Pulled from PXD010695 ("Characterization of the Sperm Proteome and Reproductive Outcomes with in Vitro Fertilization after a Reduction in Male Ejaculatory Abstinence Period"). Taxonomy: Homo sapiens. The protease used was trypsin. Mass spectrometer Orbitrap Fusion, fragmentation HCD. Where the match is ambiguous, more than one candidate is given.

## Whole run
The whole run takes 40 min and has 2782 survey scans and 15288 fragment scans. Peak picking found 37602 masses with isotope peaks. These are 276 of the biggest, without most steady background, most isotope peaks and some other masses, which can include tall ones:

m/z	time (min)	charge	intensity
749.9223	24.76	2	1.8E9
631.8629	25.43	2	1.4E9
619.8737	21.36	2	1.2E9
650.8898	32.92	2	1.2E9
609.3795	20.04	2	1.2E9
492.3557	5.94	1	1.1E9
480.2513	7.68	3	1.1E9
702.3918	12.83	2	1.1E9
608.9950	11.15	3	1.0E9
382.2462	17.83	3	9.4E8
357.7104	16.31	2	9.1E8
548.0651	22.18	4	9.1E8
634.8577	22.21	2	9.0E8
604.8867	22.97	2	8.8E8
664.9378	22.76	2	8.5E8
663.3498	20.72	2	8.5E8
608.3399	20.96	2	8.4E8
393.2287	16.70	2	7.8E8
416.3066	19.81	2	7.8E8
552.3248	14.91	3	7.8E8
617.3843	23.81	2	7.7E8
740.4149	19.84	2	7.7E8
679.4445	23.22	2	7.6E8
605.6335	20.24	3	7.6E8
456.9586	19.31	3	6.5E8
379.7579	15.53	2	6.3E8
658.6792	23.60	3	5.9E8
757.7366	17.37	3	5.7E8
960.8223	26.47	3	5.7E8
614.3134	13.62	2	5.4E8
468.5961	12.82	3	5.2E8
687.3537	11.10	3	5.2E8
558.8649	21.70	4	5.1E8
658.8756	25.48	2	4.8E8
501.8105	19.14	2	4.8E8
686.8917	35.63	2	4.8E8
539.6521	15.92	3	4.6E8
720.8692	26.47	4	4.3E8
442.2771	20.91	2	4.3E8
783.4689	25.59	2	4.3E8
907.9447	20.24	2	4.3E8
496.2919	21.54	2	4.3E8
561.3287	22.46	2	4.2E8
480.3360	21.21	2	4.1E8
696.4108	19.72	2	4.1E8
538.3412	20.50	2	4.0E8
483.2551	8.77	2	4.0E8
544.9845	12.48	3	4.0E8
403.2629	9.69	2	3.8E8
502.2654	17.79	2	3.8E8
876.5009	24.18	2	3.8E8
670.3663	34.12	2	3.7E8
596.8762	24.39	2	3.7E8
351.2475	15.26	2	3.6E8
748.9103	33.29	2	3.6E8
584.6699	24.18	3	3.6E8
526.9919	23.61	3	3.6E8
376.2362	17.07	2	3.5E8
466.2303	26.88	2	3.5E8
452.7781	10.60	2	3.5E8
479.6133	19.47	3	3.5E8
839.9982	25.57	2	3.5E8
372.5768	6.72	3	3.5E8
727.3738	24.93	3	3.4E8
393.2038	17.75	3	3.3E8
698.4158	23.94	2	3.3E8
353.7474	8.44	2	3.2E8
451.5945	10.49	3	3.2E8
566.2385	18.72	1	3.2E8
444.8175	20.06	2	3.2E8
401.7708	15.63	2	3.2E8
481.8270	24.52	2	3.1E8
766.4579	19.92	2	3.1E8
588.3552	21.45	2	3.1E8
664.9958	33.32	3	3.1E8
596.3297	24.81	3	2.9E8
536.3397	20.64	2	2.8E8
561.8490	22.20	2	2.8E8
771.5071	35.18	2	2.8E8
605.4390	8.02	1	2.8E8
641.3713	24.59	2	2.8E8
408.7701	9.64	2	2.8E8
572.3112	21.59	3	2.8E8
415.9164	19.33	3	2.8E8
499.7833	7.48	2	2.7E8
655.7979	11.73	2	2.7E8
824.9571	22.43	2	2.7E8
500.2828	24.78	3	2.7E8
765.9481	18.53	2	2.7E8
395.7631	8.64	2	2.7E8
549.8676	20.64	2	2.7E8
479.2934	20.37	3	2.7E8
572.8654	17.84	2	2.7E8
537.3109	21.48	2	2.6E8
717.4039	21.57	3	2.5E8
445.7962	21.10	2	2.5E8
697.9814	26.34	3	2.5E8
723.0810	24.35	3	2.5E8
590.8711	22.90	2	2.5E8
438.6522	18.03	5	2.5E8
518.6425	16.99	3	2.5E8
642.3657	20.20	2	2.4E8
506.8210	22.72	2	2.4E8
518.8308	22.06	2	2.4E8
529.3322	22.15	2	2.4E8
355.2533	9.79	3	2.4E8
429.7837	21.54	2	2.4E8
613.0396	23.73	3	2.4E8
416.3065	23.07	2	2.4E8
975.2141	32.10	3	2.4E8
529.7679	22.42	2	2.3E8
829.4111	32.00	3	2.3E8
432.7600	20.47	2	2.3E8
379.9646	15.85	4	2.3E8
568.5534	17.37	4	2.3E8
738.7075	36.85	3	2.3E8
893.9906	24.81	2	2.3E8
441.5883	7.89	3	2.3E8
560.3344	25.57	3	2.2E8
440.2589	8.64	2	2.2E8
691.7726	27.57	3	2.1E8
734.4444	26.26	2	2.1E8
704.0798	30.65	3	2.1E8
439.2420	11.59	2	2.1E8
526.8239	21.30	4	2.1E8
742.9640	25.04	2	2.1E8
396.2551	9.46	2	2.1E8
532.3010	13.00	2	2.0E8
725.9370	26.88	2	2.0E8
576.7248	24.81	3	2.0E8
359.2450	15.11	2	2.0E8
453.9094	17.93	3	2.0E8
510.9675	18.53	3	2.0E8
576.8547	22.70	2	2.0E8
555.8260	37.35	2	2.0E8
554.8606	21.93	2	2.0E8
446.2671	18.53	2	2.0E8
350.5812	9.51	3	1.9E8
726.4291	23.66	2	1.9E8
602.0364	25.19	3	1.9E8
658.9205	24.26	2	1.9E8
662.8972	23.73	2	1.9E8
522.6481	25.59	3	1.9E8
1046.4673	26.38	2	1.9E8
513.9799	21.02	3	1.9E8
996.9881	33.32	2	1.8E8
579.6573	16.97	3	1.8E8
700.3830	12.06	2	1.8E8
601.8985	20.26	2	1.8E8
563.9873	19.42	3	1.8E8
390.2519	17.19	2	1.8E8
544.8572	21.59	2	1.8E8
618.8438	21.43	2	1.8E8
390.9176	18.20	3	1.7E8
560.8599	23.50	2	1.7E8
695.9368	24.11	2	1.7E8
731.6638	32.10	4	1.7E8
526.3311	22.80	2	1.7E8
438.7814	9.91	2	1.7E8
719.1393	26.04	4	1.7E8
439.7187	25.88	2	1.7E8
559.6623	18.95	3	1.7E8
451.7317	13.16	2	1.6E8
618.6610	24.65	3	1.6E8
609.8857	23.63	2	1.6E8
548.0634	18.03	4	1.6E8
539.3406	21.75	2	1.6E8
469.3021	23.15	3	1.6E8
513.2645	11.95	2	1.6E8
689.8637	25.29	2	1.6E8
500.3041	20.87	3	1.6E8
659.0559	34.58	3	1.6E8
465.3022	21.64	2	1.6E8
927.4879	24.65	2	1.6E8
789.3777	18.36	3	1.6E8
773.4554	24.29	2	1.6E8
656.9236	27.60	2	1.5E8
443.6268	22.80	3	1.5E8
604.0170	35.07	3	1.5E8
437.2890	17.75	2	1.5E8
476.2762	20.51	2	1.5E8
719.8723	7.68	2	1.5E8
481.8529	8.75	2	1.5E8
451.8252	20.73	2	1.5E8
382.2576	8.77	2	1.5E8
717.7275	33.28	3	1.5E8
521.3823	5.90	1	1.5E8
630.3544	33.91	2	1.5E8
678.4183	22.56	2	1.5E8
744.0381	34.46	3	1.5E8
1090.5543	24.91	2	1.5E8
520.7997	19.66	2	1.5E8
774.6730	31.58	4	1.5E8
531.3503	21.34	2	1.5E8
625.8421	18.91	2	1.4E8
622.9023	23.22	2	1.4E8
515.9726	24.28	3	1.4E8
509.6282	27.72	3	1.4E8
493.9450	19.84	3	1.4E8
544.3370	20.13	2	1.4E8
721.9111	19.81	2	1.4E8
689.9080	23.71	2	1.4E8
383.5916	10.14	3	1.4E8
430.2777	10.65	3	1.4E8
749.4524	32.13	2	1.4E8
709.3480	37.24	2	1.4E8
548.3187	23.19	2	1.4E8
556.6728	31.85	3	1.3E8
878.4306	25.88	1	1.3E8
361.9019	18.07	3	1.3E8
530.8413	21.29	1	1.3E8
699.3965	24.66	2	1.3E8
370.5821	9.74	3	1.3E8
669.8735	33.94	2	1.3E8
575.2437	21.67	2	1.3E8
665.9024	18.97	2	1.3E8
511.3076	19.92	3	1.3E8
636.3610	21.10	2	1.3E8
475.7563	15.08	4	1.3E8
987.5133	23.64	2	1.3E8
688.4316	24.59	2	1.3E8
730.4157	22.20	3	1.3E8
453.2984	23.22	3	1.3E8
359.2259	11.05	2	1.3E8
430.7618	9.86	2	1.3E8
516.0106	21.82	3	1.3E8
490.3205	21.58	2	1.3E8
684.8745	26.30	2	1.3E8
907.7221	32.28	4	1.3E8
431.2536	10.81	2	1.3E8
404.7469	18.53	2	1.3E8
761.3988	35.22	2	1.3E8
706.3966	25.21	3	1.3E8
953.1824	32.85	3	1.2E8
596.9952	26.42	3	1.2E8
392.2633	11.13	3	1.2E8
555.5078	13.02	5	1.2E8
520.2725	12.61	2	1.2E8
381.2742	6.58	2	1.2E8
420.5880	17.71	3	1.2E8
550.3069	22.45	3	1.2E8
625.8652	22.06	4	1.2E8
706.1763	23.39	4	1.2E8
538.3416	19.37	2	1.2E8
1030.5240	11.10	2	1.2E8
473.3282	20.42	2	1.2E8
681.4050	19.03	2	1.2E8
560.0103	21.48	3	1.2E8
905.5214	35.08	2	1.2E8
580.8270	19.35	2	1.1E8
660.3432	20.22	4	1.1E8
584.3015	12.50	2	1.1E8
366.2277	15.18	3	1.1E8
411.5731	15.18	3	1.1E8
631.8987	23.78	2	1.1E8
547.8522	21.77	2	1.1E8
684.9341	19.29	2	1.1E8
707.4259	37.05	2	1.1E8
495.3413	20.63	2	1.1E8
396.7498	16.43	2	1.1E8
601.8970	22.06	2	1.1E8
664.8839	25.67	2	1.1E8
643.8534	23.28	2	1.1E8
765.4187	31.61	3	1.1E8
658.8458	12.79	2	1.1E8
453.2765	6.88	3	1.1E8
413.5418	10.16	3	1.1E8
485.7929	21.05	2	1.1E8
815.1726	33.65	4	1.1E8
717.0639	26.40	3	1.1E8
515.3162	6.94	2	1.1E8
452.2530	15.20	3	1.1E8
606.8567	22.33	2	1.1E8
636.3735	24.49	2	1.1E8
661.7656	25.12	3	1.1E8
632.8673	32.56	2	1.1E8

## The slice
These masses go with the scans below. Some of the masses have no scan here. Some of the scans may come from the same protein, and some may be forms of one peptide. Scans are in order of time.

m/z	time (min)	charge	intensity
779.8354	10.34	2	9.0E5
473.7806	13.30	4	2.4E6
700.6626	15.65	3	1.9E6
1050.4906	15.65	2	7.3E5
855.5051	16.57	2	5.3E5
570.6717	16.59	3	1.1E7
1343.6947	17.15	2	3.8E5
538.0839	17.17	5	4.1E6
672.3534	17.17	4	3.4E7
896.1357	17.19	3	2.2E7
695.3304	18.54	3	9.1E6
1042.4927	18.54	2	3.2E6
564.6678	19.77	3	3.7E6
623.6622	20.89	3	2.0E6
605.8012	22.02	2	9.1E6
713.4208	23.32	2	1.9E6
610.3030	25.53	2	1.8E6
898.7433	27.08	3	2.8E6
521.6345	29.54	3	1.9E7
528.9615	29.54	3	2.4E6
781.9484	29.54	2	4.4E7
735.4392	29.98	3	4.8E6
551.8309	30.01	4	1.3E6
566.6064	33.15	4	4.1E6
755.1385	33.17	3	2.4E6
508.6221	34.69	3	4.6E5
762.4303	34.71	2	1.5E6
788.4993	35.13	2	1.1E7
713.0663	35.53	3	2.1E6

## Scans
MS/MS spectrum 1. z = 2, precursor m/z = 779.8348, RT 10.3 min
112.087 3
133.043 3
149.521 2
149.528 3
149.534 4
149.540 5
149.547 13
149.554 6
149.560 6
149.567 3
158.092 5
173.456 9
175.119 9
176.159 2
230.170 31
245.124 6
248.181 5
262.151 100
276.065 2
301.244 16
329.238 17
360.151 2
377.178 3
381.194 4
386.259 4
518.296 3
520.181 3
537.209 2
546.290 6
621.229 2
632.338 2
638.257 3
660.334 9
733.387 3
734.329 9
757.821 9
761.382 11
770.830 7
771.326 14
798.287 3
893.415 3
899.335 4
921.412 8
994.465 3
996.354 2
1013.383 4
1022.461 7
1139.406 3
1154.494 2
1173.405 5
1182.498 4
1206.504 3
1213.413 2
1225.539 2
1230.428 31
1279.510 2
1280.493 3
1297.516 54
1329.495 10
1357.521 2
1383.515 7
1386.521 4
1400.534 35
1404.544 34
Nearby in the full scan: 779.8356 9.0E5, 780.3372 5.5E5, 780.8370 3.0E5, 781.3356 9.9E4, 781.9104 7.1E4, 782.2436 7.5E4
Assigned peaks: imm(R-NH3) 112.087, imm(C(cam)) 133.043, y1-NH3 158.092, y1 175.119, whole tag 230.170, y2-NH3 245.124, y2 262.151, internal-C[Carbamidomethyl]D 276.065, a1 301.244, b1 329.238, y3-NH3 360.151, y3 377.178, b2 386.259, a3 518.296, y4-NH3 520.181, y4 537.209, b3 546.290, y5-NH3 621.229, a4 632.338, y5 638.257, b4 660.334, a5 733.387, b5 761.382, parent-H2O^2 770.830, parent-NH3^2 771.326, y6 798.287, a6 893.415, y7 899.335, b6 921.412, a7 994.465, y8-NH3 996.354, y8 1013.383, b7 1022.461, a8 1154.494, y9 1173.405, b8 1182.498, y10-NH3 1213.413, y10 1230.428, b9-H2O 1279.510, b9-NH3 1280.493, b9 1297.516
Candidate peptides:
1. [TMT6plex]-VGC[Carbamidomethyl]NTC[Carbamidomethyl]TC[Carbamidomethyl]DSR: confident
From: Mucin-5AC (MUC5AC, P98088)

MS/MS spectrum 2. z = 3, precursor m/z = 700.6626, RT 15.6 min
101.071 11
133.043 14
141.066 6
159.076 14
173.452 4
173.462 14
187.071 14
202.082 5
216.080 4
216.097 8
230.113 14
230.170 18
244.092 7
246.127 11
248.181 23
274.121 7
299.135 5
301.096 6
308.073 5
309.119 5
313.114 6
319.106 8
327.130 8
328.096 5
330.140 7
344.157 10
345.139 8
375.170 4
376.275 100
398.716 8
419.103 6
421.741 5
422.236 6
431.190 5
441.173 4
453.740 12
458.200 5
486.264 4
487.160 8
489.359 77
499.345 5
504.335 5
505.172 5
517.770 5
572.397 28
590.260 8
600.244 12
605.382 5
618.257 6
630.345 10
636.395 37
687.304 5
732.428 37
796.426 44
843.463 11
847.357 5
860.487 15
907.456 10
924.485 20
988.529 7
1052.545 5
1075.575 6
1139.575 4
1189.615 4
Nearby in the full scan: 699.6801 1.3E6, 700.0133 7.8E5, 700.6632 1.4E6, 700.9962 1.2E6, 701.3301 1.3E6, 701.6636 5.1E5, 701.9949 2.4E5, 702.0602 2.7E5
Assigned peaks: imm(Q) 101.071, imm(C(cam)) 133.043, a2 159.076, b2 187.071, internal-NS 202.082, a3 216.097, internal-TQ 230.113, whole tag 230.170, b3 244.092, internal-C[Carbamidomethyl]I-CO 246.127, internal-C[Carbamidomethyl]I 274.121, internal-GTC[Carbamidomethyl]-H2O 301.096, internal-C[Carbamidomethyl]M[Oxidation] 308.073, internal-GTC[Carbamidomethyl] 319.106, b4-H2O 327.130, internal-QNS 330.140, internal-TQN 344.157, b4 345.139, internal-TC[Carbamidomethyl]I 375.170, y1 376.275, y4^2 398.716, internal-TQNS 431.190, internal-QNSQ 458.200, b5-H2O 487.160, y2 489.359, b5 505.172, y3-CH4SO 572.397, a6 590.260, b6-H2O 600.244, b6 618.257, y3 636.395, y4-CH4SO 732.428, y4 796.426, b8 847.357, y5-CH4SO 860.487, y5-NH3 907.456, y5 924.485, y6 1052.545, y7-CH4SO 1075.575, y7 1139.575, y8-CH4SO 1189.615
Candidate peptides:
1. GEGTC[Carbamidomethyl]ITQNSQQC[Carbamidomethyl]M[Oxidation]LK[TMT6plex]: confident
From: Acrosomal protein SP-10 (ACRV1, P26436)

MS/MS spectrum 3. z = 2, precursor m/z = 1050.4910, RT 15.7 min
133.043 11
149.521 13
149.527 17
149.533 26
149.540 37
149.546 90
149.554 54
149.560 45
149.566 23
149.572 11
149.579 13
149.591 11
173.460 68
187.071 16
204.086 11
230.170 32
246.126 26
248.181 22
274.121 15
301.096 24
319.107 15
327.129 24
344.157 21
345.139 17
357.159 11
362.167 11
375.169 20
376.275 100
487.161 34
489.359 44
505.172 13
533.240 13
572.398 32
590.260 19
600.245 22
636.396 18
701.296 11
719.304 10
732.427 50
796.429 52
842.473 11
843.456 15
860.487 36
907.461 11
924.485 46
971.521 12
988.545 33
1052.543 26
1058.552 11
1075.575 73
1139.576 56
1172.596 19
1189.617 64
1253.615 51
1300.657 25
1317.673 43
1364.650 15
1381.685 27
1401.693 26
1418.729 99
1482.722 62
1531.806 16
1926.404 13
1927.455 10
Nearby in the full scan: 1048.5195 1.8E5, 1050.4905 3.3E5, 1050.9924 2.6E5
Same neutral mass as scan 2, in a different charge state and at about the same time. Recurring here: that scan's b5, y1, y2, y3, y4, y5, y6 and y7.
Assigned peaks: imm(C(cam)) 133.043, b2 187.071, whole tag 230.170, internal-GTC[Carbamidomethyl]-H2O 301.096, internal-GTC[Carbamidomethyl] 319.107, b4-H2O 327.129, internal-TQN 344.157, b4 345.139, internal-TC[Carbamidomethyl]I-H2O 357.159, internal-TC[Carbamidomethyl]I 375.169, y1 376.275, b5-H2O 487.161, y2 489.359, b5 505.172, y3-CH4SO 572.398, b6-H2O 600.245, y3 636.396, b7-H2O 701.296, b7 719.304, y4-CH4SO 732.427, y4 796.429, y5-CH4SO 860.487, y5-NH3 907.461, y5 924.485, y6-CH4SO 988.545, y6 1052.543, y7-CH4SO 1075.575, y7 1139.576, y8-CH4SO 1189.617, y8 1253.615, y9-CH4SO 1317.673, y9-NH3 1364.650, y9 1381.685, y10-CH4SO 1418.729, y10 1482.722, y11-CH4SO 1531.806
Candidate peptides:
1. GEGTC[Carbamidomethyl]ITQNSQQC[Carbamidomethyl]M[Oxidation]LK[TMT6plex]: confident
From: Acrosomal protein SP-10 (ACRV1, P26436)

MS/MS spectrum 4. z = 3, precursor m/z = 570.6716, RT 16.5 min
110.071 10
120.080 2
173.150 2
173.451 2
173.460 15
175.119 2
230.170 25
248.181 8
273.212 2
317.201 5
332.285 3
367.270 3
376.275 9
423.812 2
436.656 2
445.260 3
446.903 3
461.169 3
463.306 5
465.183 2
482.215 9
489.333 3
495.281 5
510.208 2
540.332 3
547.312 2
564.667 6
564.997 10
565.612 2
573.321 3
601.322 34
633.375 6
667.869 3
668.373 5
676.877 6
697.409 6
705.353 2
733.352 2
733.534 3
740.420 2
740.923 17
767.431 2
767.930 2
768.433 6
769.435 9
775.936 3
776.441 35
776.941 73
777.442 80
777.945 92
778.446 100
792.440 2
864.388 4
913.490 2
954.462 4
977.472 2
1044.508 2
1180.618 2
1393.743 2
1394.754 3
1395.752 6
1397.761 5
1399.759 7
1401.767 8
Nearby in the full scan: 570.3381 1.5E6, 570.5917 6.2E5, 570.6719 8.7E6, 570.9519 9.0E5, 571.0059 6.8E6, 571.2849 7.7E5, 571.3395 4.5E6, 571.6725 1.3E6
Assigned peaks: whole tag 230.170, b1 317.201, y2^2 367.270, y1 376.275, y3^2 423.812, b2 445.260, y4^2 489.333, parent-H2O^3 564.667, parent-NH3^3 564.997, b3 573.321, y6^2 633.375, b7^2 667.869, b7^2+i 668.373, y7^2 697.409, a4 705.353, b4 733.352, y2 733.534, b5 864.388, b6 977.472
Candidate peptides:
1. [TMT6plex]-SQQC[Carbamidomethyl]MLK[TMT6plex]K[TMT6plex]: probable
From: Acrosomal protein SP-10 (ACRV1, P26436)

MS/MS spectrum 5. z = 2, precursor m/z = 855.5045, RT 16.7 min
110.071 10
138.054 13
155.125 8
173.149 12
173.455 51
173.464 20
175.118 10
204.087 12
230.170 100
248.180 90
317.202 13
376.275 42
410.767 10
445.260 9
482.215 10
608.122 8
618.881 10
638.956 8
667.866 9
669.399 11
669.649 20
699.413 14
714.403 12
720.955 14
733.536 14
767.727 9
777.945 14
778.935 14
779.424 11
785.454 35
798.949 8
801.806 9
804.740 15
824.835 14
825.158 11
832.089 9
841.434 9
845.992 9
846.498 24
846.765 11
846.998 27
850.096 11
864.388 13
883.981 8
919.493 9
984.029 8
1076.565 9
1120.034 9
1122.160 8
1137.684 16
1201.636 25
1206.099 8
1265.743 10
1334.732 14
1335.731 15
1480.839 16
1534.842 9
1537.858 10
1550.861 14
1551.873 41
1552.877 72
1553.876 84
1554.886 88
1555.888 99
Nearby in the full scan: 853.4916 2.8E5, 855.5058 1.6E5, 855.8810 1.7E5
Same neutral mass as scan 4, in a different charge state and at about the same time. The peaks in common include that scan's b1, b2, b5, b7^2, y1 and y2.
Assigned peaks: whole tag 230.170, b1 317.202, y1 376.275, b2 445.260, b7^2 667.866, y2 733.536, parent-H2O^2 846.498, parent-H2O^2+i 846.998, b5 864.388, y5 1137.684, y6 1265.743, b7 1334.732, b7+i 1335.731
Candidate peptides:
1. [TMT6plex]-SQQC[Carbamidomethyl]MLK[TMT6plex]K[TMT6plex]: likely
From: Acrosomal protein SP-10 (ACRV1, P26436), if the peptide is right

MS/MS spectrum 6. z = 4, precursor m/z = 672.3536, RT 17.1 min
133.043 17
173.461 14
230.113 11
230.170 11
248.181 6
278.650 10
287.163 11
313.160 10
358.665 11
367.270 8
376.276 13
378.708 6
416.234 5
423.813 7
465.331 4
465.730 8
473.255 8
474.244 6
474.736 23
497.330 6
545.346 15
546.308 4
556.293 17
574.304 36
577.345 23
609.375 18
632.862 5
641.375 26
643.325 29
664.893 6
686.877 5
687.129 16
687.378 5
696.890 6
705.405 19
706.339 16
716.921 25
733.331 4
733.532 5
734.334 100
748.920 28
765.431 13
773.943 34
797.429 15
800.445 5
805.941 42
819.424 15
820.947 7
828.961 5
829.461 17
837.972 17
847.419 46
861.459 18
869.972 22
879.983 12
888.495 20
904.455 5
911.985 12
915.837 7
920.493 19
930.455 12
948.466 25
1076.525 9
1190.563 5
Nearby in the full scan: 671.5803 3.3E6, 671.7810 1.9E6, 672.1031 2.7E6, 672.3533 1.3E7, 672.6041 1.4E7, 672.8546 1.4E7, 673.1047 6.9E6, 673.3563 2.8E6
Relative to scan 4, this peptide measures about 976.39 Da heavier. The peaks in common include scan 4's y1, y2, y2^2 and y3^2.
Assigned peaks: imm(C(cam)) 133.043, internal-TQ 230.113, whole tag 230.170, y2^2 367.270, y1 376.276, b2 416.234, y3^2 423.813, y4-CH4SO^2 465.331, b3 473.255, y4^2 497.330, y5-CH4SO^2 545.346, a4 546.308, b4-H2O 556.293, b4 574.304, y5^2 577.345, y6-CH4SO^2 609.375, y6-NH3^2 632.862, y6^2 641.375, y7-NH3^2 696.890, y7^2 705.405, a5 706.339, y8-CH4SO^2 716.921, y2 733.532, b5 734.334, y8^2 748.920, y9-CH4SO^2 773.943, y9-NH3^2 797.429, y9^2 805.941, a6 819.424, y10-CH4SO^2 837.972, b6 847.419, y10-NH3^2 861.459, y10^2 869.972, y11-CH4SO^2 888.495, y11-NH3^2 911.985, y11^2 920.493, b7-H2O 930.455, b7 948.466, b8 1076.525, b9 1190.563
Candidate peptides:
1. [TMT6plex]-GEGTC[Carbamidomethyl]ITQNSQQC[Carbamidomethyl]M[Oxidation]LK[TMT6plex]K[TMT6plex]: confident
From: Acrosomal protein SP-10 (ACRV1, P26436)

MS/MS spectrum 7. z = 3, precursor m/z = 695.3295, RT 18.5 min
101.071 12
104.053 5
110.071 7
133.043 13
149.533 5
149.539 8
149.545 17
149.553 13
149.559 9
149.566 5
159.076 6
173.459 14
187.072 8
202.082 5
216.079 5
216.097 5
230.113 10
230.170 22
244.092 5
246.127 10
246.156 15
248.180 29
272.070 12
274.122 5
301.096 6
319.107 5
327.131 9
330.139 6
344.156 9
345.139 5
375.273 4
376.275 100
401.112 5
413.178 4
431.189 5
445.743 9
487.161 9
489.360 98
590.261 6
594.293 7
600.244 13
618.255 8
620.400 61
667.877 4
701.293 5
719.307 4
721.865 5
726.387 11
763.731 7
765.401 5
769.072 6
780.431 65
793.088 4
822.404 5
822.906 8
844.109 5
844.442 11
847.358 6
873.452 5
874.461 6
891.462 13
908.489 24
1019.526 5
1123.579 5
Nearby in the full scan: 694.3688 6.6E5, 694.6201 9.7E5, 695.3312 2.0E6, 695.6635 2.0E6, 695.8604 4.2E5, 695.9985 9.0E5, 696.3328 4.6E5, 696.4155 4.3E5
Relative to scan 2, this peptide measures about 16.00 Da lighter. The peaks in common include scan 2's b2, b3, b4, b6, b8, y1 and y2. Moved by the same mass: that scan's y3 to 620.400, y4 to 780.431, y5 to 908.489, y7 to 1123.579.
Assigned peaks: imm(Q) 101.071, imm(M) 104.053, imm(C(cam)) 133.043, a2 159.076, b2 187.072, internal-NS 202.082, a3 216.097, internal-TQ 230.113, whole tag 230.170, b3 244.092, internal-C[Carbamidomethyl]I-CO 246.127, internal-C[Carbamidomethyl]I 274.122, internal-GTC[Carbamidomethyl]-H2O 301.096, internal-GTC[Carbamidomethyl] 319.107, b4-H2O 327.131, internal-QNS 330.139, internal-TQN 344.156, b4 345.139, y1 376.275, internal-TQNS 431.189, b5-H2O 487.161, y2 489.360, a6 590.261, b6-H2O 600.244, b6 618.255, y3 620.400, b7-H2O 701.293, b7 719.307, y4 780.431, b8 847.358, y5-NH3 891.462, y5 908.489, y6-NH3 1019.526, y7 1123.579
Candidate peptides:
1. GEGTC[Carbamidomethyl]ITQNSQQC[Carbamidomethyl]MLK[TMT6plex]: confident
From: Acrosomal protein SP-10 (ACRV1, P26436)

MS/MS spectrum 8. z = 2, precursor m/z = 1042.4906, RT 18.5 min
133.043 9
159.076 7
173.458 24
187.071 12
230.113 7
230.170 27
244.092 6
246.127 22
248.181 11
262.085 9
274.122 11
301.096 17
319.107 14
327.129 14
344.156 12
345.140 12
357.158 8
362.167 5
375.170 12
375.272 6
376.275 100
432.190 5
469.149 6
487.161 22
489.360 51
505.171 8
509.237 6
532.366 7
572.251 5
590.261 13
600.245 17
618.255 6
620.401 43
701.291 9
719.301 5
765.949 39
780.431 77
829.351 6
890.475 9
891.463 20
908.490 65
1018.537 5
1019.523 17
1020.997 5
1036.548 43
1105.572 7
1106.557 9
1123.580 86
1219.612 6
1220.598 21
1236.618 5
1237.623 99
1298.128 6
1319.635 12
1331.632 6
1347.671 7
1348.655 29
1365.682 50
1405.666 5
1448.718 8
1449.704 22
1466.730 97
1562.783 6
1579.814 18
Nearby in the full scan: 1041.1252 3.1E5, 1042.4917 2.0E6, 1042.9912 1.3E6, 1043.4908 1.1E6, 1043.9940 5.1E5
Same neutral mass as scan 7, in a different charge state and at about the same time. Recurring here: that scan's b6, b7, y1, y2, y3, y4, y5 and y7.
Assigned peaks: imm(C(cam)) 133.043, a2 159.076, b2 187.071, internal-TQ 230.113, whole tag 230.170, b3 244.092, internal-C[Carbamidomethyl]I-CO 246.127, internal-TC[Carbamidomethyl] 262.085, internal-C[Carbamidomethyl]I 274.122, internal-GTC[Carbamidomethyl]-H2O 301.096, internal-GTC[Carbamidomethyl] 319.107, b4-H2O 327.129, internal-TQN 344.156, b4 345.140, internal-TC[Carbamidomethyl]I-H2O 357.158, internal-TC[Carbamidomethyl]I 375.170, y1 376.275, internal-GTC[Carbamidomethyl]I 432.190, b5-H2O 487.161, y2 489.360, b5 505.171, a6 590.261, b6-H2O 600.245, b6 618.255, y3 620.401, b7-H2O 701.291, b7 719.301, y4 780.431, b8-H2O 829.351, y5-NH3 891.463, y5 908.490, y6-NH3 1019.523, y6 1036.548, y7-H2O 1105.572, y7-NH3 1106.557, y7 1123.580, y8-H2O 1219.612, y8-NH3 1220.598, y8 1237.623, y9-H2O 1347.671, y9-NH3 1348.655, y9 1365.682, y10-H2O 1448.718, y10-NH3 1449.704, y10 1466.730, y11-NH3 1562.783, y11 1579.814
Candidate peptides:
1. GEGTC[Carbamidomethyl]ITQNSQQC[Carbamidomethyl]MLK[TMT6plex]: confident
From: Acrosomal protein SP-10 (ACRV1, P26436)

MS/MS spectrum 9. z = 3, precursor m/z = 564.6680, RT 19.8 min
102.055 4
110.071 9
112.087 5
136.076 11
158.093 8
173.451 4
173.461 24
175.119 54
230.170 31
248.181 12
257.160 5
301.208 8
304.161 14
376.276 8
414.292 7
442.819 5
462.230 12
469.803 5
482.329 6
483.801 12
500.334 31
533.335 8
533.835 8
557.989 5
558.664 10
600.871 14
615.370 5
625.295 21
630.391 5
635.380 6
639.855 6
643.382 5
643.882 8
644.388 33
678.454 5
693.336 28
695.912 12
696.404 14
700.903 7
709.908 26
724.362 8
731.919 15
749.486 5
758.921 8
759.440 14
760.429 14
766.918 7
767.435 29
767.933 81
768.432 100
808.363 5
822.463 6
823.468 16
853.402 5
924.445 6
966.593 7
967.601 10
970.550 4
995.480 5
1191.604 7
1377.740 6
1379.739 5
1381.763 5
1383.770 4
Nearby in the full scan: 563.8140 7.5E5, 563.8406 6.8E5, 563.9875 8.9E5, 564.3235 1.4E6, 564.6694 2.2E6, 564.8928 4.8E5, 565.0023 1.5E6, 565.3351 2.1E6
Assigned peaks: imm(R-NH3) 112.087, y1-NH3 158.093, y1 175.119, whole tag 230.170, y2-NH3 257.160, b1 301.208, b2 414.292, b4^2 442.819, b5^2 500.334, parent-H2O^3 558.664, b7^2 600.871, b8-H2O^2 635.380, y9^2 639.855, b8^2 644.388, y6 693.336, y10^2 696.404, b9-H2O^2 700.903, b9^2 709.908, b10^2 759.440, y7 808.363
Candidate peptides:
1. [TMT6plex]-ALLK[TMT6plex]DSNSMVR: confident
From: Radial spoke head 14 homolog (RSPH14, Q9UHP6)
Probable second peptide in the scan: [TMT6plex]-LRPVAAEVYGTER [z=3] - y2 304.161, y4 462.230, y5 625.295, y6 724.362, y7 853.402, y8 924.445, b7 966.593, y9 995.480, y11 1191.604

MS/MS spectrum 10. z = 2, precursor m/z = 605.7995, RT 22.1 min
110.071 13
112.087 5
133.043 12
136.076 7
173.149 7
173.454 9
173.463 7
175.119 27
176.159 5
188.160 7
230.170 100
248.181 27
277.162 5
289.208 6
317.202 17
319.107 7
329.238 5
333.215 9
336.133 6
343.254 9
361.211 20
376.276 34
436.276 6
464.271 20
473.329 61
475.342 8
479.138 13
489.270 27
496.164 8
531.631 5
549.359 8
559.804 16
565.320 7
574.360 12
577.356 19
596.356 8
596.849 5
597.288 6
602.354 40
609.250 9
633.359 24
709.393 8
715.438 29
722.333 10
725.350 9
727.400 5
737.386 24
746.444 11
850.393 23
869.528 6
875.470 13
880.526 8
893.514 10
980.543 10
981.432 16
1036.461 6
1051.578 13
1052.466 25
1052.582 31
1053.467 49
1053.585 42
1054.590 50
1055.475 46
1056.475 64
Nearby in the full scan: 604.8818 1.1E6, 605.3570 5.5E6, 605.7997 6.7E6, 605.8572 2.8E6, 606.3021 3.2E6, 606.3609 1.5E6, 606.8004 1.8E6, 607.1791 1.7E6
Assigned peaks: imm(C(cam)) 133.043, whole tag 230.170, y2-NH3 319.107, a1 333.215, y2 336.133, b1 361.211, y3-NH3 479.138, b2 489.270, y3 496.164, a3 574.360, parent-NH3^2 597.288, b3 602.354, y4 609.250, b4 715.438, y5 722.333, y6 850.393, b5 875.470
Candidate peptides:
1. [TMT6plex]-MQIIC[Carbamidomethyl]C[Carbamidomethyl]R[Deamidated]: probable
From: Acrosomal protein SP-10 (ACRV1, P26436)

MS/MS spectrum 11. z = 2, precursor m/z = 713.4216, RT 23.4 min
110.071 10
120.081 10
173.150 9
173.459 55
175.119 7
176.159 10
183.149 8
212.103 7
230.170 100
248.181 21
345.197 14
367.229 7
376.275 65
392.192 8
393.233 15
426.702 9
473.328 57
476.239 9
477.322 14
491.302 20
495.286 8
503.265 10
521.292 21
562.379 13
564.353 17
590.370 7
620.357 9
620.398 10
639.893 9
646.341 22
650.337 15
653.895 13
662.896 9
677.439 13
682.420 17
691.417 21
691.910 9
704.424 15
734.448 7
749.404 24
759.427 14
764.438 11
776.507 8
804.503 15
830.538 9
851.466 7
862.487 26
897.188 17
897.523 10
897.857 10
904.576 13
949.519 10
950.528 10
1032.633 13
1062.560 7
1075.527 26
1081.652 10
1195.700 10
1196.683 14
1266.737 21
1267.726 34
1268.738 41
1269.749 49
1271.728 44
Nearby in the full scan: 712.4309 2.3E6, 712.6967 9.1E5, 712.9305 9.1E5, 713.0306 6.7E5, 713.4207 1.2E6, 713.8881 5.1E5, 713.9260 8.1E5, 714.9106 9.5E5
Assigned peaks: imm(F) 120.081, whole tag 230.170, b1 345.197, y2 477.322, b3 503.265, y3 564.353, b4 650.337, b8^2 653.895, y4 677.439, parent-H2O^2 704.424, b5 749.404, y5 776.507, b6 862.487, b7 949.519, b7+i 950.528, y8 1081.652
Candidate peptides:
1. [TMT6plex]-DGTFVISK[TMT6plex]T: confident
From: Phosphatidylglycerophosphatase and protein-tyrosine phosphatase 1 (PTPMT1, Q8WUK0)

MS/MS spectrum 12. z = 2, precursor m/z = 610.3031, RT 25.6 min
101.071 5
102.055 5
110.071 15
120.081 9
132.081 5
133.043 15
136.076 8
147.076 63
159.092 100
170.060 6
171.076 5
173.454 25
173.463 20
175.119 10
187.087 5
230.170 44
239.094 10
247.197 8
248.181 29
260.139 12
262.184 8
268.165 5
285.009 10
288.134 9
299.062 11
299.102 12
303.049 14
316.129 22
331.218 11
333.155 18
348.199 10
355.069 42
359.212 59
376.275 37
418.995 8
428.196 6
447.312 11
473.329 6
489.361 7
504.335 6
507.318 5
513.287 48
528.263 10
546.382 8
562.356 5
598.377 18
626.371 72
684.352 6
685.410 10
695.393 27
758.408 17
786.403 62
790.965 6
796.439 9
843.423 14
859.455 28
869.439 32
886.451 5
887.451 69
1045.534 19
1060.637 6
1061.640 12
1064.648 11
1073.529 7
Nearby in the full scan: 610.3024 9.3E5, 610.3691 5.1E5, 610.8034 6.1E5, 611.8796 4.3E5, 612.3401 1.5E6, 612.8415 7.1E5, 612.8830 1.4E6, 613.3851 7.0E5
Assigned peaks: -
Candidate peptides: no peptide assigned

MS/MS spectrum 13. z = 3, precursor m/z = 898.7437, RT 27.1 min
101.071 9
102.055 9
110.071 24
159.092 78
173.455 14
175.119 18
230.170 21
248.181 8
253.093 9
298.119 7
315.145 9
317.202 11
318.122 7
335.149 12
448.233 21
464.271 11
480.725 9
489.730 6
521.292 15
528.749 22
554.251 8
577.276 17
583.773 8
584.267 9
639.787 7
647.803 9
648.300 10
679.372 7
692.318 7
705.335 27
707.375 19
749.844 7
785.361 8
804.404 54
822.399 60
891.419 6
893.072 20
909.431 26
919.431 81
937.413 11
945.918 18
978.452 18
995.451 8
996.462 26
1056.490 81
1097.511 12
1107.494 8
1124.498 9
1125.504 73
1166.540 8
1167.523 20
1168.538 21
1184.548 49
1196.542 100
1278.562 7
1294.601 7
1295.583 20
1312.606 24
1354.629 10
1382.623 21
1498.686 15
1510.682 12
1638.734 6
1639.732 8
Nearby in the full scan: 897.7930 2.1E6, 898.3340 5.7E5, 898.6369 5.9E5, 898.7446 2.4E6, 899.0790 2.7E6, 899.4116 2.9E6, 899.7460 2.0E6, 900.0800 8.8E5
Assigned peaks: imm(Q) 101.071, imm(E) 102.055, imm(H) 110.071, imm(W) 159.092, y1 175.119, whole tag 230.170, internal-HD 253.093, internal-WQ 315.145, b1 317.202, y2-NH3 318.122, y2 335.149, y3 448.233, b2 464.271, b3 521.292, y8^2 528.749, y4 577.276, y9-H2O^2 583.773, y9-NH3^2 584.267, y10-H2O^2 647.803, y10-NH3^2 648.300, a4 679.372, y5 705.335, b4 707.375, y11^2 749.844, y12^2 785.361, y6 804.404, b5 822.399, b6-H2O 891.419, parent-NH3^3 893.072, b6 909.431, y7 919.431, b14^2 945.918, b7-H2O 978.452, b15^2 995.451, b7 996.462, y8 1056.490, a8 1097.511, b8-H2O 1107.494, b8 1125.504, y9-H2O 1166.540, y9-NH3 1167.523, y9 1184.548, b9 1196.542, y10-H2O 1294.601, y10-NH3 1295.583, y10 1312.606, a10 1354.629, b10 1382.623, y11 1498.686, b11 1510.682, b12 1638.734, b12+i 1639.732
Candidate peptides:
1. [TMT6plex]-SFGWDSSEAWQQHDVQELC[Carbamidomethyl]R: confident
From: Ubiquitin carboxyl-terminal hydrolase 47 (USP47, Q96K76)

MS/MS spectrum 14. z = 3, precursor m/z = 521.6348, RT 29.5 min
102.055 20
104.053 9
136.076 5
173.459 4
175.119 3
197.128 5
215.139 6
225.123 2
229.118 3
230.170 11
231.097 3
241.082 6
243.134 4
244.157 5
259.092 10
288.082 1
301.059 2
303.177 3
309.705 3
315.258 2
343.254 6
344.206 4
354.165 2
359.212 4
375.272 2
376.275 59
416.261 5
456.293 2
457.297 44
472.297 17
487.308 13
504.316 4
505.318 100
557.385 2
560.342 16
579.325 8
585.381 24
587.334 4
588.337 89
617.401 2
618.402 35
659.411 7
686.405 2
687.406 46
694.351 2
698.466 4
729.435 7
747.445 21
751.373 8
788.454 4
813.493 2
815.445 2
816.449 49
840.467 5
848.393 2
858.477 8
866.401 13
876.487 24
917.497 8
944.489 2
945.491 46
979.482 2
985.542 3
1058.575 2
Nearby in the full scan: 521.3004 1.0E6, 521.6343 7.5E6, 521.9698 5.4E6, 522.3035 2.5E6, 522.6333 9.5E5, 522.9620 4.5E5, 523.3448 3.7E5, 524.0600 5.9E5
Assigned peaks: imm(E) 102.055, imm(M) 104.053, internal-EL-CO 215.139, internal-EL-H2O 225.123, internal-VE 229.118, whole tag 230.170, internal-EE-CO 231.097, internal-EE-H2O 241.082, internal-EL 243.134, y2-H2O^2 244.157, internal-EE 259.092, y3^2 309.705, a1 315.258, b1 343.254, y1 376.275, b2 457.297, y2-H2O 487.308, y2 505.318, a3 560.342, b3 588.337, y3 618.402, a4 659.411, b4 687.406, y4-H2O 729.435, y4 747.445, a5 788.454, b5 816.449, y5-H2O 858.477, y5 876.487, a6 917.497, b6 945.491, b7 1058.575
Candidate peptides:
1. [TMT6plex]-INMVEELEK[TMT6plex]: confident
From: Lysine--tRNA ligase (KARS1, Q15046)

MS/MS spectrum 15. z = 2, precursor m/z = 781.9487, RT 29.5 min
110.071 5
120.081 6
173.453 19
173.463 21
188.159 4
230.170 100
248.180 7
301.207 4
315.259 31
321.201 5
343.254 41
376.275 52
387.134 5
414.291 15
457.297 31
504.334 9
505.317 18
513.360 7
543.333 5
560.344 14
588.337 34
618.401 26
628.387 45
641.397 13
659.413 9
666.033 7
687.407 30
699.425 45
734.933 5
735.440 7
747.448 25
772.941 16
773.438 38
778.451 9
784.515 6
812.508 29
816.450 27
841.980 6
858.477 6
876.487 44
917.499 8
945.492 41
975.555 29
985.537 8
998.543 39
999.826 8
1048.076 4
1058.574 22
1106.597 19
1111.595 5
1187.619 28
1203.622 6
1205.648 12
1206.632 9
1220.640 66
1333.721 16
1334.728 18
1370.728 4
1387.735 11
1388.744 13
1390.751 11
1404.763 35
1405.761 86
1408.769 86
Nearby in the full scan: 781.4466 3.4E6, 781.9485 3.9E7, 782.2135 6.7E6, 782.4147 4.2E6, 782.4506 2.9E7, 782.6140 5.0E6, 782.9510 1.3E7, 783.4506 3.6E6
The same neutral mass as scan 14, at another charge and at about the same time. Recurring here: scan 14's b5, b6, b7, y1, y2, y3, y4 and y5.
Assigned peaks: whole tag 230.170, a1 315.259, b1 343.254, y1 376.275, b2 457.297, y2 505.317, a3 560.344, b3 588.337, y3 618.401, a4 659.413, b4 687.407, y4 747.448, parent-H2O^2 772.941, parent-NH3^2 773.438, b5 816.450, y5-H2O 858.477, y5 876.487, a6 917.499, b6 945.492, y6 975.555, b7 1058.574, y7 1106.597, b8 1187.619, y8-NH3 1203.622, y8 1220.640
Candidate peptides:
1. [TMT6plex]-INMVEELEK[TMT6plex]: confident
From: Lysine--tRNA ligase (KARS1, Q15046)

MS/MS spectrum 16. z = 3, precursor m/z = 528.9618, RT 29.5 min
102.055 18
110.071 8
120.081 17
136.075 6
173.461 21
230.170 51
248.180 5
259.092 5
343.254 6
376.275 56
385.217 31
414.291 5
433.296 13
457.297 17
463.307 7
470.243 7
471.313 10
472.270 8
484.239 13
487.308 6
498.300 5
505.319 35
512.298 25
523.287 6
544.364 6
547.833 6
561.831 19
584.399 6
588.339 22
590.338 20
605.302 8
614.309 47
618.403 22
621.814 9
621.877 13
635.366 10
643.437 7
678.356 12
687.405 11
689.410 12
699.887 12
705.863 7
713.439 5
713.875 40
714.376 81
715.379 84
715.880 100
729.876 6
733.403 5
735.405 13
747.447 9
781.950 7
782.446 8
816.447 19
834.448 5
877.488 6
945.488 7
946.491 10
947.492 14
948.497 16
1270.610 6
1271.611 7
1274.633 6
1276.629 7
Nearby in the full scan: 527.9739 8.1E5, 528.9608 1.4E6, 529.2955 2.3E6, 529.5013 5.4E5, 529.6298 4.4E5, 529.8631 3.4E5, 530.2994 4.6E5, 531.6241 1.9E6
Against scan 15, this peptide measures about 21.98 Da heavier. The peaks in common include scan 15's b1, b2, b3, b4, b5, y1, y2 and y3.
Assigned peaks: imm(E) 102.055, whole tag 230.170, b1 343.254, y1 376.275, y4^2 385.217, b2 457.297, y2-H2O 487.308, y2 505.319, parent-NH3^3 523.287, b3 588.339, y3 618.403, y8^2 621.814, b4 687.405, b5 816.447
Candidate peptides:
1. [TMT6plex]-INMVEELEK[TMT6plex] with a sodium ion in place of a proton (+21.982 Da) (unlocalised): probable
From: Lysine--tRNA ligase (KARS1, Q15046)

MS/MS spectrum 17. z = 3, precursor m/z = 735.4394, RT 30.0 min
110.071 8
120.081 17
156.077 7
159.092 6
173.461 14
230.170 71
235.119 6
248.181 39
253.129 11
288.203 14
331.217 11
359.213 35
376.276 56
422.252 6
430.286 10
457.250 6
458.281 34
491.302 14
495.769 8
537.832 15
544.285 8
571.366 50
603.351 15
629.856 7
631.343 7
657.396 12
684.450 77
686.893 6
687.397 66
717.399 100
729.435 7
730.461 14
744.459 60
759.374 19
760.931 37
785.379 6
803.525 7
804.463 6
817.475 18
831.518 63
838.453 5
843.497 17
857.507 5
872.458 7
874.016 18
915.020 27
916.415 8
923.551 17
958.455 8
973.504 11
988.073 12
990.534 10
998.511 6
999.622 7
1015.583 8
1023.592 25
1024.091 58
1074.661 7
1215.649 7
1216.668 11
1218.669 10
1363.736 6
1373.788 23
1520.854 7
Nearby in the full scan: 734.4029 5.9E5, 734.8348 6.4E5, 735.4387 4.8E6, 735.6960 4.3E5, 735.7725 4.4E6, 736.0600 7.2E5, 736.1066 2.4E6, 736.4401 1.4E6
Assigned peaks: imm(F) 120.081, whole tag 230.170, a1 331.217, b1 359.213, y1 376.276, a2 430.286, b2 458.281, y2 491.302, y5^2 537.832, b3 571.366, y6^2 603.351, internal-PAMK[TMT6plex] 657.396, b4 684.450, y8^2 687.397, y4 717.399, parent-H2O^3 729.435, b9^2 744.459, y9^2 760.931, a5 803.525, y10^2 817.475, b5 831.518, b11^2 857.507, y11^2 874.016, b12^2 915.020, y12^2 923.551, y5 1074.661, y8 1373.788, y9 1520.854
Candidate peptides:
1. [TMT6plex]-EVLLFPAMK[TMT6plex]PEDK[TMT6plex]: confident
From: Lysine--tRNA ligase (KARS1, Q15046)

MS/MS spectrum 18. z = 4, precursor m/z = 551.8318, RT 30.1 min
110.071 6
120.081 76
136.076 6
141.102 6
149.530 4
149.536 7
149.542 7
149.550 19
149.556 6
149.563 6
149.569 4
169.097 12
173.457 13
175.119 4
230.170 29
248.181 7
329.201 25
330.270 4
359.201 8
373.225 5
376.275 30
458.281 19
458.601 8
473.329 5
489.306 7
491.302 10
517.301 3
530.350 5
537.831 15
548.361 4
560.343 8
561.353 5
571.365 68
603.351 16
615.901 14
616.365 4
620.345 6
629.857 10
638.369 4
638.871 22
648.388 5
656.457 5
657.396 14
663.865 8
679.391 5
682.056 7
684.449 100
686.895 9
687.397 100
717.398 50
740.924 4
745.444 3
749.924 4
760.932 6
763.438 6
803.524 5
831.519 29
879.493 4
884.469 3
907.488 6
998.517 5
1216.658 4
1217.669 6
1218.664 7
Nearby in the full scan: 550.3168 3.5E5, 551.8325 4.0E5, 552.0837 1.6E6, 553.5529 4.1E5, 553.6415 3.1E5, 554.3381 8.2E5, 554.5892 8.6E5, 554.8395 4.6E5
Same neutral mass as scan 17, at another charge and at about the same time. Shared peaks include that scan's b5, y1, y2, y4, y5^2, y6^2, y8^2 and y9^2.
Assigned peaks: imm(F) 120.081, internal-PA-CO 141.102, internal-PA 169.097, whole tag 230.170, y4^2 359.201, y1 376.275, b2 458.281, y8^3 458.601, internal-MK[TMT6plex] 489.306, y2 491.302, y5^2 537.831, internal-AMK[TMT6plex] 560.343, b3 571.365, y6^2 603.351, y3 620.345, y7^2 638.871, a4 656.457, internal-PAMK[TMT6plex] 657.396, b4 684.449, y8^2 687.397, y4 717.398, y9^2 760.932, a5 803.524, b5 831.519
Candidate peptides:
1. [TMT6plex]-EVLLFPAMK[TMT6plex]PEDK[TMT6plex]: confident
From: Lysine--tRNA ligase (KARS1, Q15046)

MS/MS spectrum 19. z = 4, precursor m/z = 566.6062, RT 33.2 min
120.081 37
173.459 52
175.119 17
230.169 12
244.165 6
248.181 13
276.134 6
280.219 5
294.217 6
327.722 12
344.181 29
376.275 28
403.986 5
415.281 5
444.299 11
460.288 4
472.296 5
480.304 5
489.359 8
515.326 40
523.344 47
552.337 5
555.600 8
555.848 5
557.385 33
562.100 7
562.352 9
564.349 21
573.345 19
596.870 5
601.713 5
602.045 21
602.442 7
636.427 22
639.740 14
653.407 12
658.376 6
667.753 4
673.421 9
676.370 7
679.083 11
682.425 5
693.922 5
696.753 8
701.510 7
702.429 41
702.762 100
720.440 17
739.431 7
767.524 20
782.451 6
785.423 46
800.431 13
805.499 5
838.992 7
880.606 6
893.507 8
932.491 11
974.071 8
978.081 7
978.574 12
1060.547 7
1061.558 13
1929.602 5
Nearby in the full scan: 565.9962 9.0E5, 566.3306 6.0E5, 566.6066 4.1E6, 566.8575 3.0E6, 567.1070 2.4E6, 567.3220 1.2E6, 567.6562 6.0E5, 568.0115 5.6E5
Assigned peaks: imm(F) 120.081, y1 175.119, whole tag 230.169, b1^2 294.217, b3^2 415.281, y4 460.288, b7^3 515.326, parent-H2O^4 562.100, parent-NH3^4 562.352, b8^3 564.349, y8^2 596.870, b9^3 602.045, b10^3 639.740, y9^2 653.407, b11^3 673.421, y6-H2O 702.429, y6 720.440, y11^2 782.451, y12^2 838.992
Candidate peptides:
1. [TMT6plex]-K[TMT6plex]IEEIK[TMT6plex]DFLLTAR: confident
From: Large ribosomal subunit protein eL38 (RPL38, P63173)

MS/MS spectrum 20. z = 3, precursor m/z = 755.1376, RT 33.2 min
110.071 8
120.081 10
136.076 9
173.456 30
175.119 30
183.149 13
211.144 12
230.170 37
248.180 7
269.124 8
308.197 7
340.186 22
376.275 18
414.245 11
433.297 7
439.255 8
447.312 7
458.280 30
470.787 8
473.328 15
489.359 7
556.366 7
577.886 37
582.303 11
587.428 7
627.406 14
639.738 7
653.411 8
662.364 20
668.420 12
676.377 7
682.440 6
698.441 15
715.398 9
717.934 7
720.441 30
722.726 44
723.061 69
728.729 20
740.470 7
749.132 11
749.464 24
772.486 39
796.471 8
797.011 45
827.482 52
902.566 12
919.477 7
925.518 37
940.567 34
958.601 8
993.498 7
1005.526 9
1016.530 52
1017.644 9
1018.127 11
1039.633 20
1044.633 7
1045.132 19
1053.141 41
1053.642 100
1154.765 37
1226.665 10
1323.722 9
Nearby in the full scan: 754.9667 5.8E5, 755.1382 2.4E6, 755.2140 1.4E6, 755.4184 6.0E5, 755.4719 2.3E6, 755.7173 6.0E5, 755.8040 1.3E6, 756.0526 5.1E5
Same neutral mass as scan 19, at another charge and at about the same time. Shared peaks include scan 19's y1, y6 and y9^2.
Assigned peaks: imm(F) 120.081, y1 175.119, whole tag 230.170, b1 587.428, y9^2 653.411, y10^2 717.934, y6 720.441, parent-H2O^3 749.132, parent-NH3^3 749.464, b7^2 772.486, b9^2 902.566, b4 958.601, b12^2 1045.132
Candidate peptides:
1. [TMT6plex]-K[TMT6plex]IEEIK[TMT6plex]DFLLTAR: confident
From: Large ribosomal subunit protein eL38 (RPL38, P63173)

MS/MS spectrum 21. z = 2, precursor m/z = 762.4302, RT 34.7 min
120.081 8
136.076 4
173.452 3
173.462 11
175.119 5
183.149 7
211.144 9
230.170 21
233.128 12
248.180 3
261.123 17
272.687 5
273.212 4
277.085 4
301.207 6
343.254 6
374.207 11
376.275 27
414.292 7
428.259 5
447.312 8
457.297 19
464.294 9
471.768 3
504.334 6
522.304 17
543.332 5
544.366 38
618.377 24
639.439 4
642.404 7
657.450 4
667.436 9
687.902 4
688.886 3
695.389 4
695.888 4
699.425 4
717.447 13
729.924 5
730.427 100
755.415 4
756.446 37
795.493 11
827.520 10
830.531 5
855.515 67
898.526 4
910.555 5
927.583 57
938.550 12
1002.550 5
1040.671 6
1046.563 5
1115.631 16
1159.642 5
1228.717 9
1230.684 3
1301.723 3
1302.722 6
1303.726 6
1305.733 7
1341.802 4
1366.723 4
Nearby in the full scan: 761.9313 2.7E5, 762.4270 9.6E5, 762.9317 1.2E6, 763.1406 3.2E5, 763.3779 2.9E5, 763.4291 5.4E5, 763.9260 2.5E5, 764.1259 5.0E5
Assigned peaks: imm(F) 120.081, y1 175.119, whole tag 230.170, a1 273.212, b1 301.207, b2 414.292, y4 522.304, parent-CH4SO^2 730.427, b7-CH4SO 938.550, b7 1002.550, y9-CH4SO 1046.563, y10-CH4SO 1159.642
Candidate peptides:
1. [TMT6plex]-ALM[Oxidation]QVVDFLSR: probable
From: NIF3-like protein 1 (NIF3L1, Q9GZT8)

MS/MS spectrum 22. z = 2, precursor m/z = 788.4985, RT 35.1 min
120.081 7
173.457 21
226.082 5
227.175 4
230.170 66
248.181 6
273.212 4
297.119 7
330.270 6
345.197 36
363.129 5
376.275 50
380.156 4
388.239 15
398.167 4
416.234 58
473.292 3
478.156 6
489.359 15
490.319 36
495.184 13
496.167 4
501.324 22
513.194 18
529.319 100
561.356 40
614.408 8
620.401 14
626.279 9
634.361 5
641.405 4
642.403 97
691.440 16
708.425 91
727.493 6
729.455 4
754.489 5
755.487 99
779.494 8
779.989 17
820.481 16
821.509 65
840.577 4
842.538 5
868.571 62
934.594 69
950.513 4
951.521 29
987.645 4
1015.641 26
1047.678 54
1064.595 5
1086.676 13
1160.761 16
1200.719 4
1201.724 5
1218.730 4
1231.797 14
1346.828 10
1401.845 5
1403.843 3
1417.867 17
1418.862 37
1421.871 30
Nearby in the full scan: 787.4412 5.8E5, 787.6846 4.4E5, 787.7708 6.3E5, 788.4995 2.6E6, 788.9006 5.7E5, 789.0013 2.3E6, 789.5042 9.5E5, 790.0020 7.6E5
Assigned peaks: imm(F) 120.081, internal-II 227.175, whole tag 230.170, b1 345.197, y1 376.275, a2 388.239, b2 416.234, y2-NH3 473.292, y2 490.319, a3 501.324, b3 529.319, y3 561.356, a4 614.408, b4 642.403, y4 708.425, a5 727.493, b5 755.487, parent-H2O^2 779.494, parent-NH3^2 779.989, y5 821.509, a6 840.577, b6 868.571, y6 934.594, a7 987.645, b7 1015.641, y7 1047.678, b8 1086.676, y8 1160.761, b9 1200.719, b9+i 1201.724, y9 1231.797
Candidate peptides:
1. [TMT6plex]-DAIILIFANK[TMT6plex]: probable
2. [TMT6plex]-DALLLIFANK[TMT6plex]: unlikely
From: ADP-ribosylation factor 6 (ARF6, P62330) (or a close relative)

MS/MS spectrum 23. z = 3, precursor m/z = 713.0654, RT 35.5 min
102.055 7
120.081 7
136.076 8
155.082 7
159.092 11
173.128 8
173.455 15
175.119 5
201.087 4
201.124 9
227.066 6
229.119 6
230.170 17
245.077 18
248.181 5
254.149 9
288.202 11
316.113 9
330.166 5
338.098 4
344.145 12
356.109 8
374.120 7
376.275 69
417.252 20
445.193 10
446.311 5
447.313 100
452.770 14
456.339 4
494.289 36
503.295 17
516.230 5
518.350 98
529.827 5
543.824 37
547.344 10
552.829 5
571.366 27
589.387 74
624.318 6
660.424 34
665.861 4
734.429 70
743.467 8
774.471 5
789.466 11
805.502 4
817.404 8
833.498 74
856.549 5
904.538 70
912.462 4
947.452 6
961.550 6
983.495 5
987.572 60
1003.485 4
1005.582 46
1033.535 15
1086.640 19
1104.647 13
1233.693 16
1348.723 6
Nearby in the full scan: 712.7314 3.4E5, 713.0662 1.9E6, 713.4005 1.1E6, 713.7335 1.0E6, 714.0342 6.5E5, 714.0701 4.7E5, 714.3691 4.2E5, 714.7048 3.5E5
Assigned peaks: imm(E) 102.055, imm(Y) 136.076, internal-TV-CO 173.128, internal-EA 201.087, internal-TV 201.124, internal-ED-H2O 227.066, internal-LD 229.119, whole tag 230.170, internal-ED 245.077, internal-DEA 316.113, internal-TVE 330.166, internal-VED 344.145, internal-EDE-H2O 356.109, internal-EDE 374.120, y1 376.275, internal-TVED 445.193, y2 447.313, b2 456.339, y3 518.350, b3 571.366, y4 589.387, y5 660.424, b4 734.429, y6 789.466, a5 805.502, b5 833.498, b6 904.538, b7-H2O 987.572, b7 1005.582, y8 1033.535, b8-H2O 1086.640, b8 1104.647, b9 1233.693, b10 1348.723
Candidate peptides:
1. [TMT6plex]-LLDYVATVEDEAAAAK[TMT6plex]: confident
From: Dual E2 ubiquitin-conjugating enzyme/E3 ubiquitin-protein ligase BIRC6 (BIRC6, Q9NR09)

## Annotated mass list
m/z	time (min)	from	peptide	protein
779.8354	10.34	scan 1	[TMT6plex]-VGC[Carbamidomethyl]NTC[Carbamidomethyl]TC[Carbamidomethyl]DSR	MUC5AC
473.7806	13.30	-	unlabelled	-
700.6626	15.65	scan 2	GEGTC[Carbamidomethyl]ITQNSQQC[Carbamidomethyl]M[Oxidation]LK[TMT6plex]	ACRV1
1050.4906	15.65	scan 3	GEGTC[Carbamidomethyl]ITQNSQQC[Carbamidomethyl]M[Oxidation]LK[TMT6plex]	ACRV1
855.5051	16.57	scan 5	[TMT6plex]-SQQC[Carbamidomethyl]MLK[TMT6plex]K[TMT6plex] (uncertain)	ACRV1, if the peptide is right
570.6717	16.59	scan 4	[TMT6plex]-SQQC[Carbamidomethyl]MLK[TMT6plex]K[TMT6plex]	ACRV1
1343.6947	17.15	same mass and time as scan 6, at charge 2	[TMT6plex]-GEGTC[Carbamidomethyl]ITQNSQQC[Carbamidomethyl]M[Oxidation]LK[TMT6plex]K[TMT6plex]	ACRV1
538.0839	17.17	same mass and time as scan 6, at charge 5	[TMT6plex]-GEGTC[Carbamidomethyl]ITQNSQQC[Carbamidomethyl]M[Oxidation]LK[TMT6plex]K[TMT6plex]	ACRV1
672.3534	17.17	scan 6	[TMT6plex]-GEGTC[Carbamidomethyl]ITQNSQQC[Carbamidomethyl]M[Oxidation]LK[TMT6plex]K[TMT6plex]	ACRV1
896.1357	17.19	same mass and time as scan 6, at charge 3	[TMT6plex]-GEGTC[Carbamidomethyl]ITQNSQQC[Carbamidomethyl]M[Oxidation]LK[TMT6plex]K[TMT6plex]	ACRV1
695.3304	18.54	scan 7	GEGTC[Carbamidomethyl]ITQNSQQC[Carbamidomethyl]MLK[TMT6plex]	ACRV1
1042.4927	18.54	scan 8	GEGTC[Carbamidomethyl]ITQNSQQC[Carbamidomethyl]MLK[TMT6plex]	ACRV1
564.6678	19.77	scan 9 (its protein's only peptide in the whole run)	[TMT6plex]-ALLK[TMT6plex]DSNSMVR	RSPH14 (rests on one peptide)
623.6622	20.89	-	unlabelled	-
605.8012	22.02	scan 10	[TMT6plex]-MQIIC[Carbamidomethyl]C[Carbamidomethyl]R[Deamidated]	ACRV1
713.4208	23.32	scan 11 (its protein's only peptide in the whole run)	[TMT6plex]-DGTFVISK[TMT6plex]T	PTPMT1 (rests on one peptide)
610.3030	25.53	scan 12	unlabelled	-
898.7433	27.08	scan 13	[TMT6plex]-SFGWDSSEAWQQHDVQELC[Carbamidomethyl]R	USP47
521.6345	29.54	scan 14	[TMT6plex]-INMVEELEK[TMT6plex]	KARS1
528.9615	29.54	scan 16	[TMT6plex]-INMVEELEK[TMT6plex] with a sodium ion in place of a proton (+21.982 Da); the site is not settled	KARS1
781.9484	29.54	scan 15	[TMT6plex]-INMVEELEK[TMT6plex]	KARS1
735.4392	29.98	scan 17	[TMT6plex]-EVLLFPAMK[TMT6plex]PEDK[TMT6plex]	KARS1
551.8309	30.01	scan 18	[TMT6plex]-EVLLFPAMK[TMT6plex]PEDK[TMT6plex]	KARS1
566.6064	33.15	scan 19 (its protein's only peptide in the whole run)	[TMT6plex]-K[TMT6plex]IEEIK[TMT6plex]DFLLTAR	RPL38 (rests on one peptide)
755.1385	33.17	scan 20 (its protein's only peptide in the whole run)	[TMT6plex]-K[TMT6plex]IEEIK[TMT6plex]DFLLTAR	RPL38 (rests on one peptide)
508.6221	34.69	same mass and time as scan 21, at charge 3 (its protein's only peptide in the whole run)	[TMT6plex]-ALM[Oxidation]QVVDFLSR	NIF3L1 (rests on one peptide)
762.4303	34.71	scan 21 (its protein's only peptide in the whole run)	[TMT6plex]-ALM[Oxidation]QVVDFLSR	NIF3L1 (rests on one peptide)
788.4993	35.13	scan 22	[TMT6plex]-DAIILIFANK[TMT6plex]	ARF6 (or a close relative)
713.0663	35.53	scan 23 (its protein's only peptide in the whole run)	[TMT6plex]-LLDYVATVEDEAAAAK[TMT6plex]	BIRC6 (rests on one peptide)

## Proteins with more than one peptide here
- Scans 2, 3, 4, 6, 7, 8 and 10: 4 peptides of Acrosomal protein SP-10 (ACRV1, P26436). These scans cover residues 205-221 and 251-257 of its 265 residues. Scan 5 may belong here too.
- Scans 14, 15, 16, 17 and 18: 2 peptides of Lysine--tRNA ligase (KARS1, Q15046). These scans cover residues 394-402 and 566-578 of its 597 residues.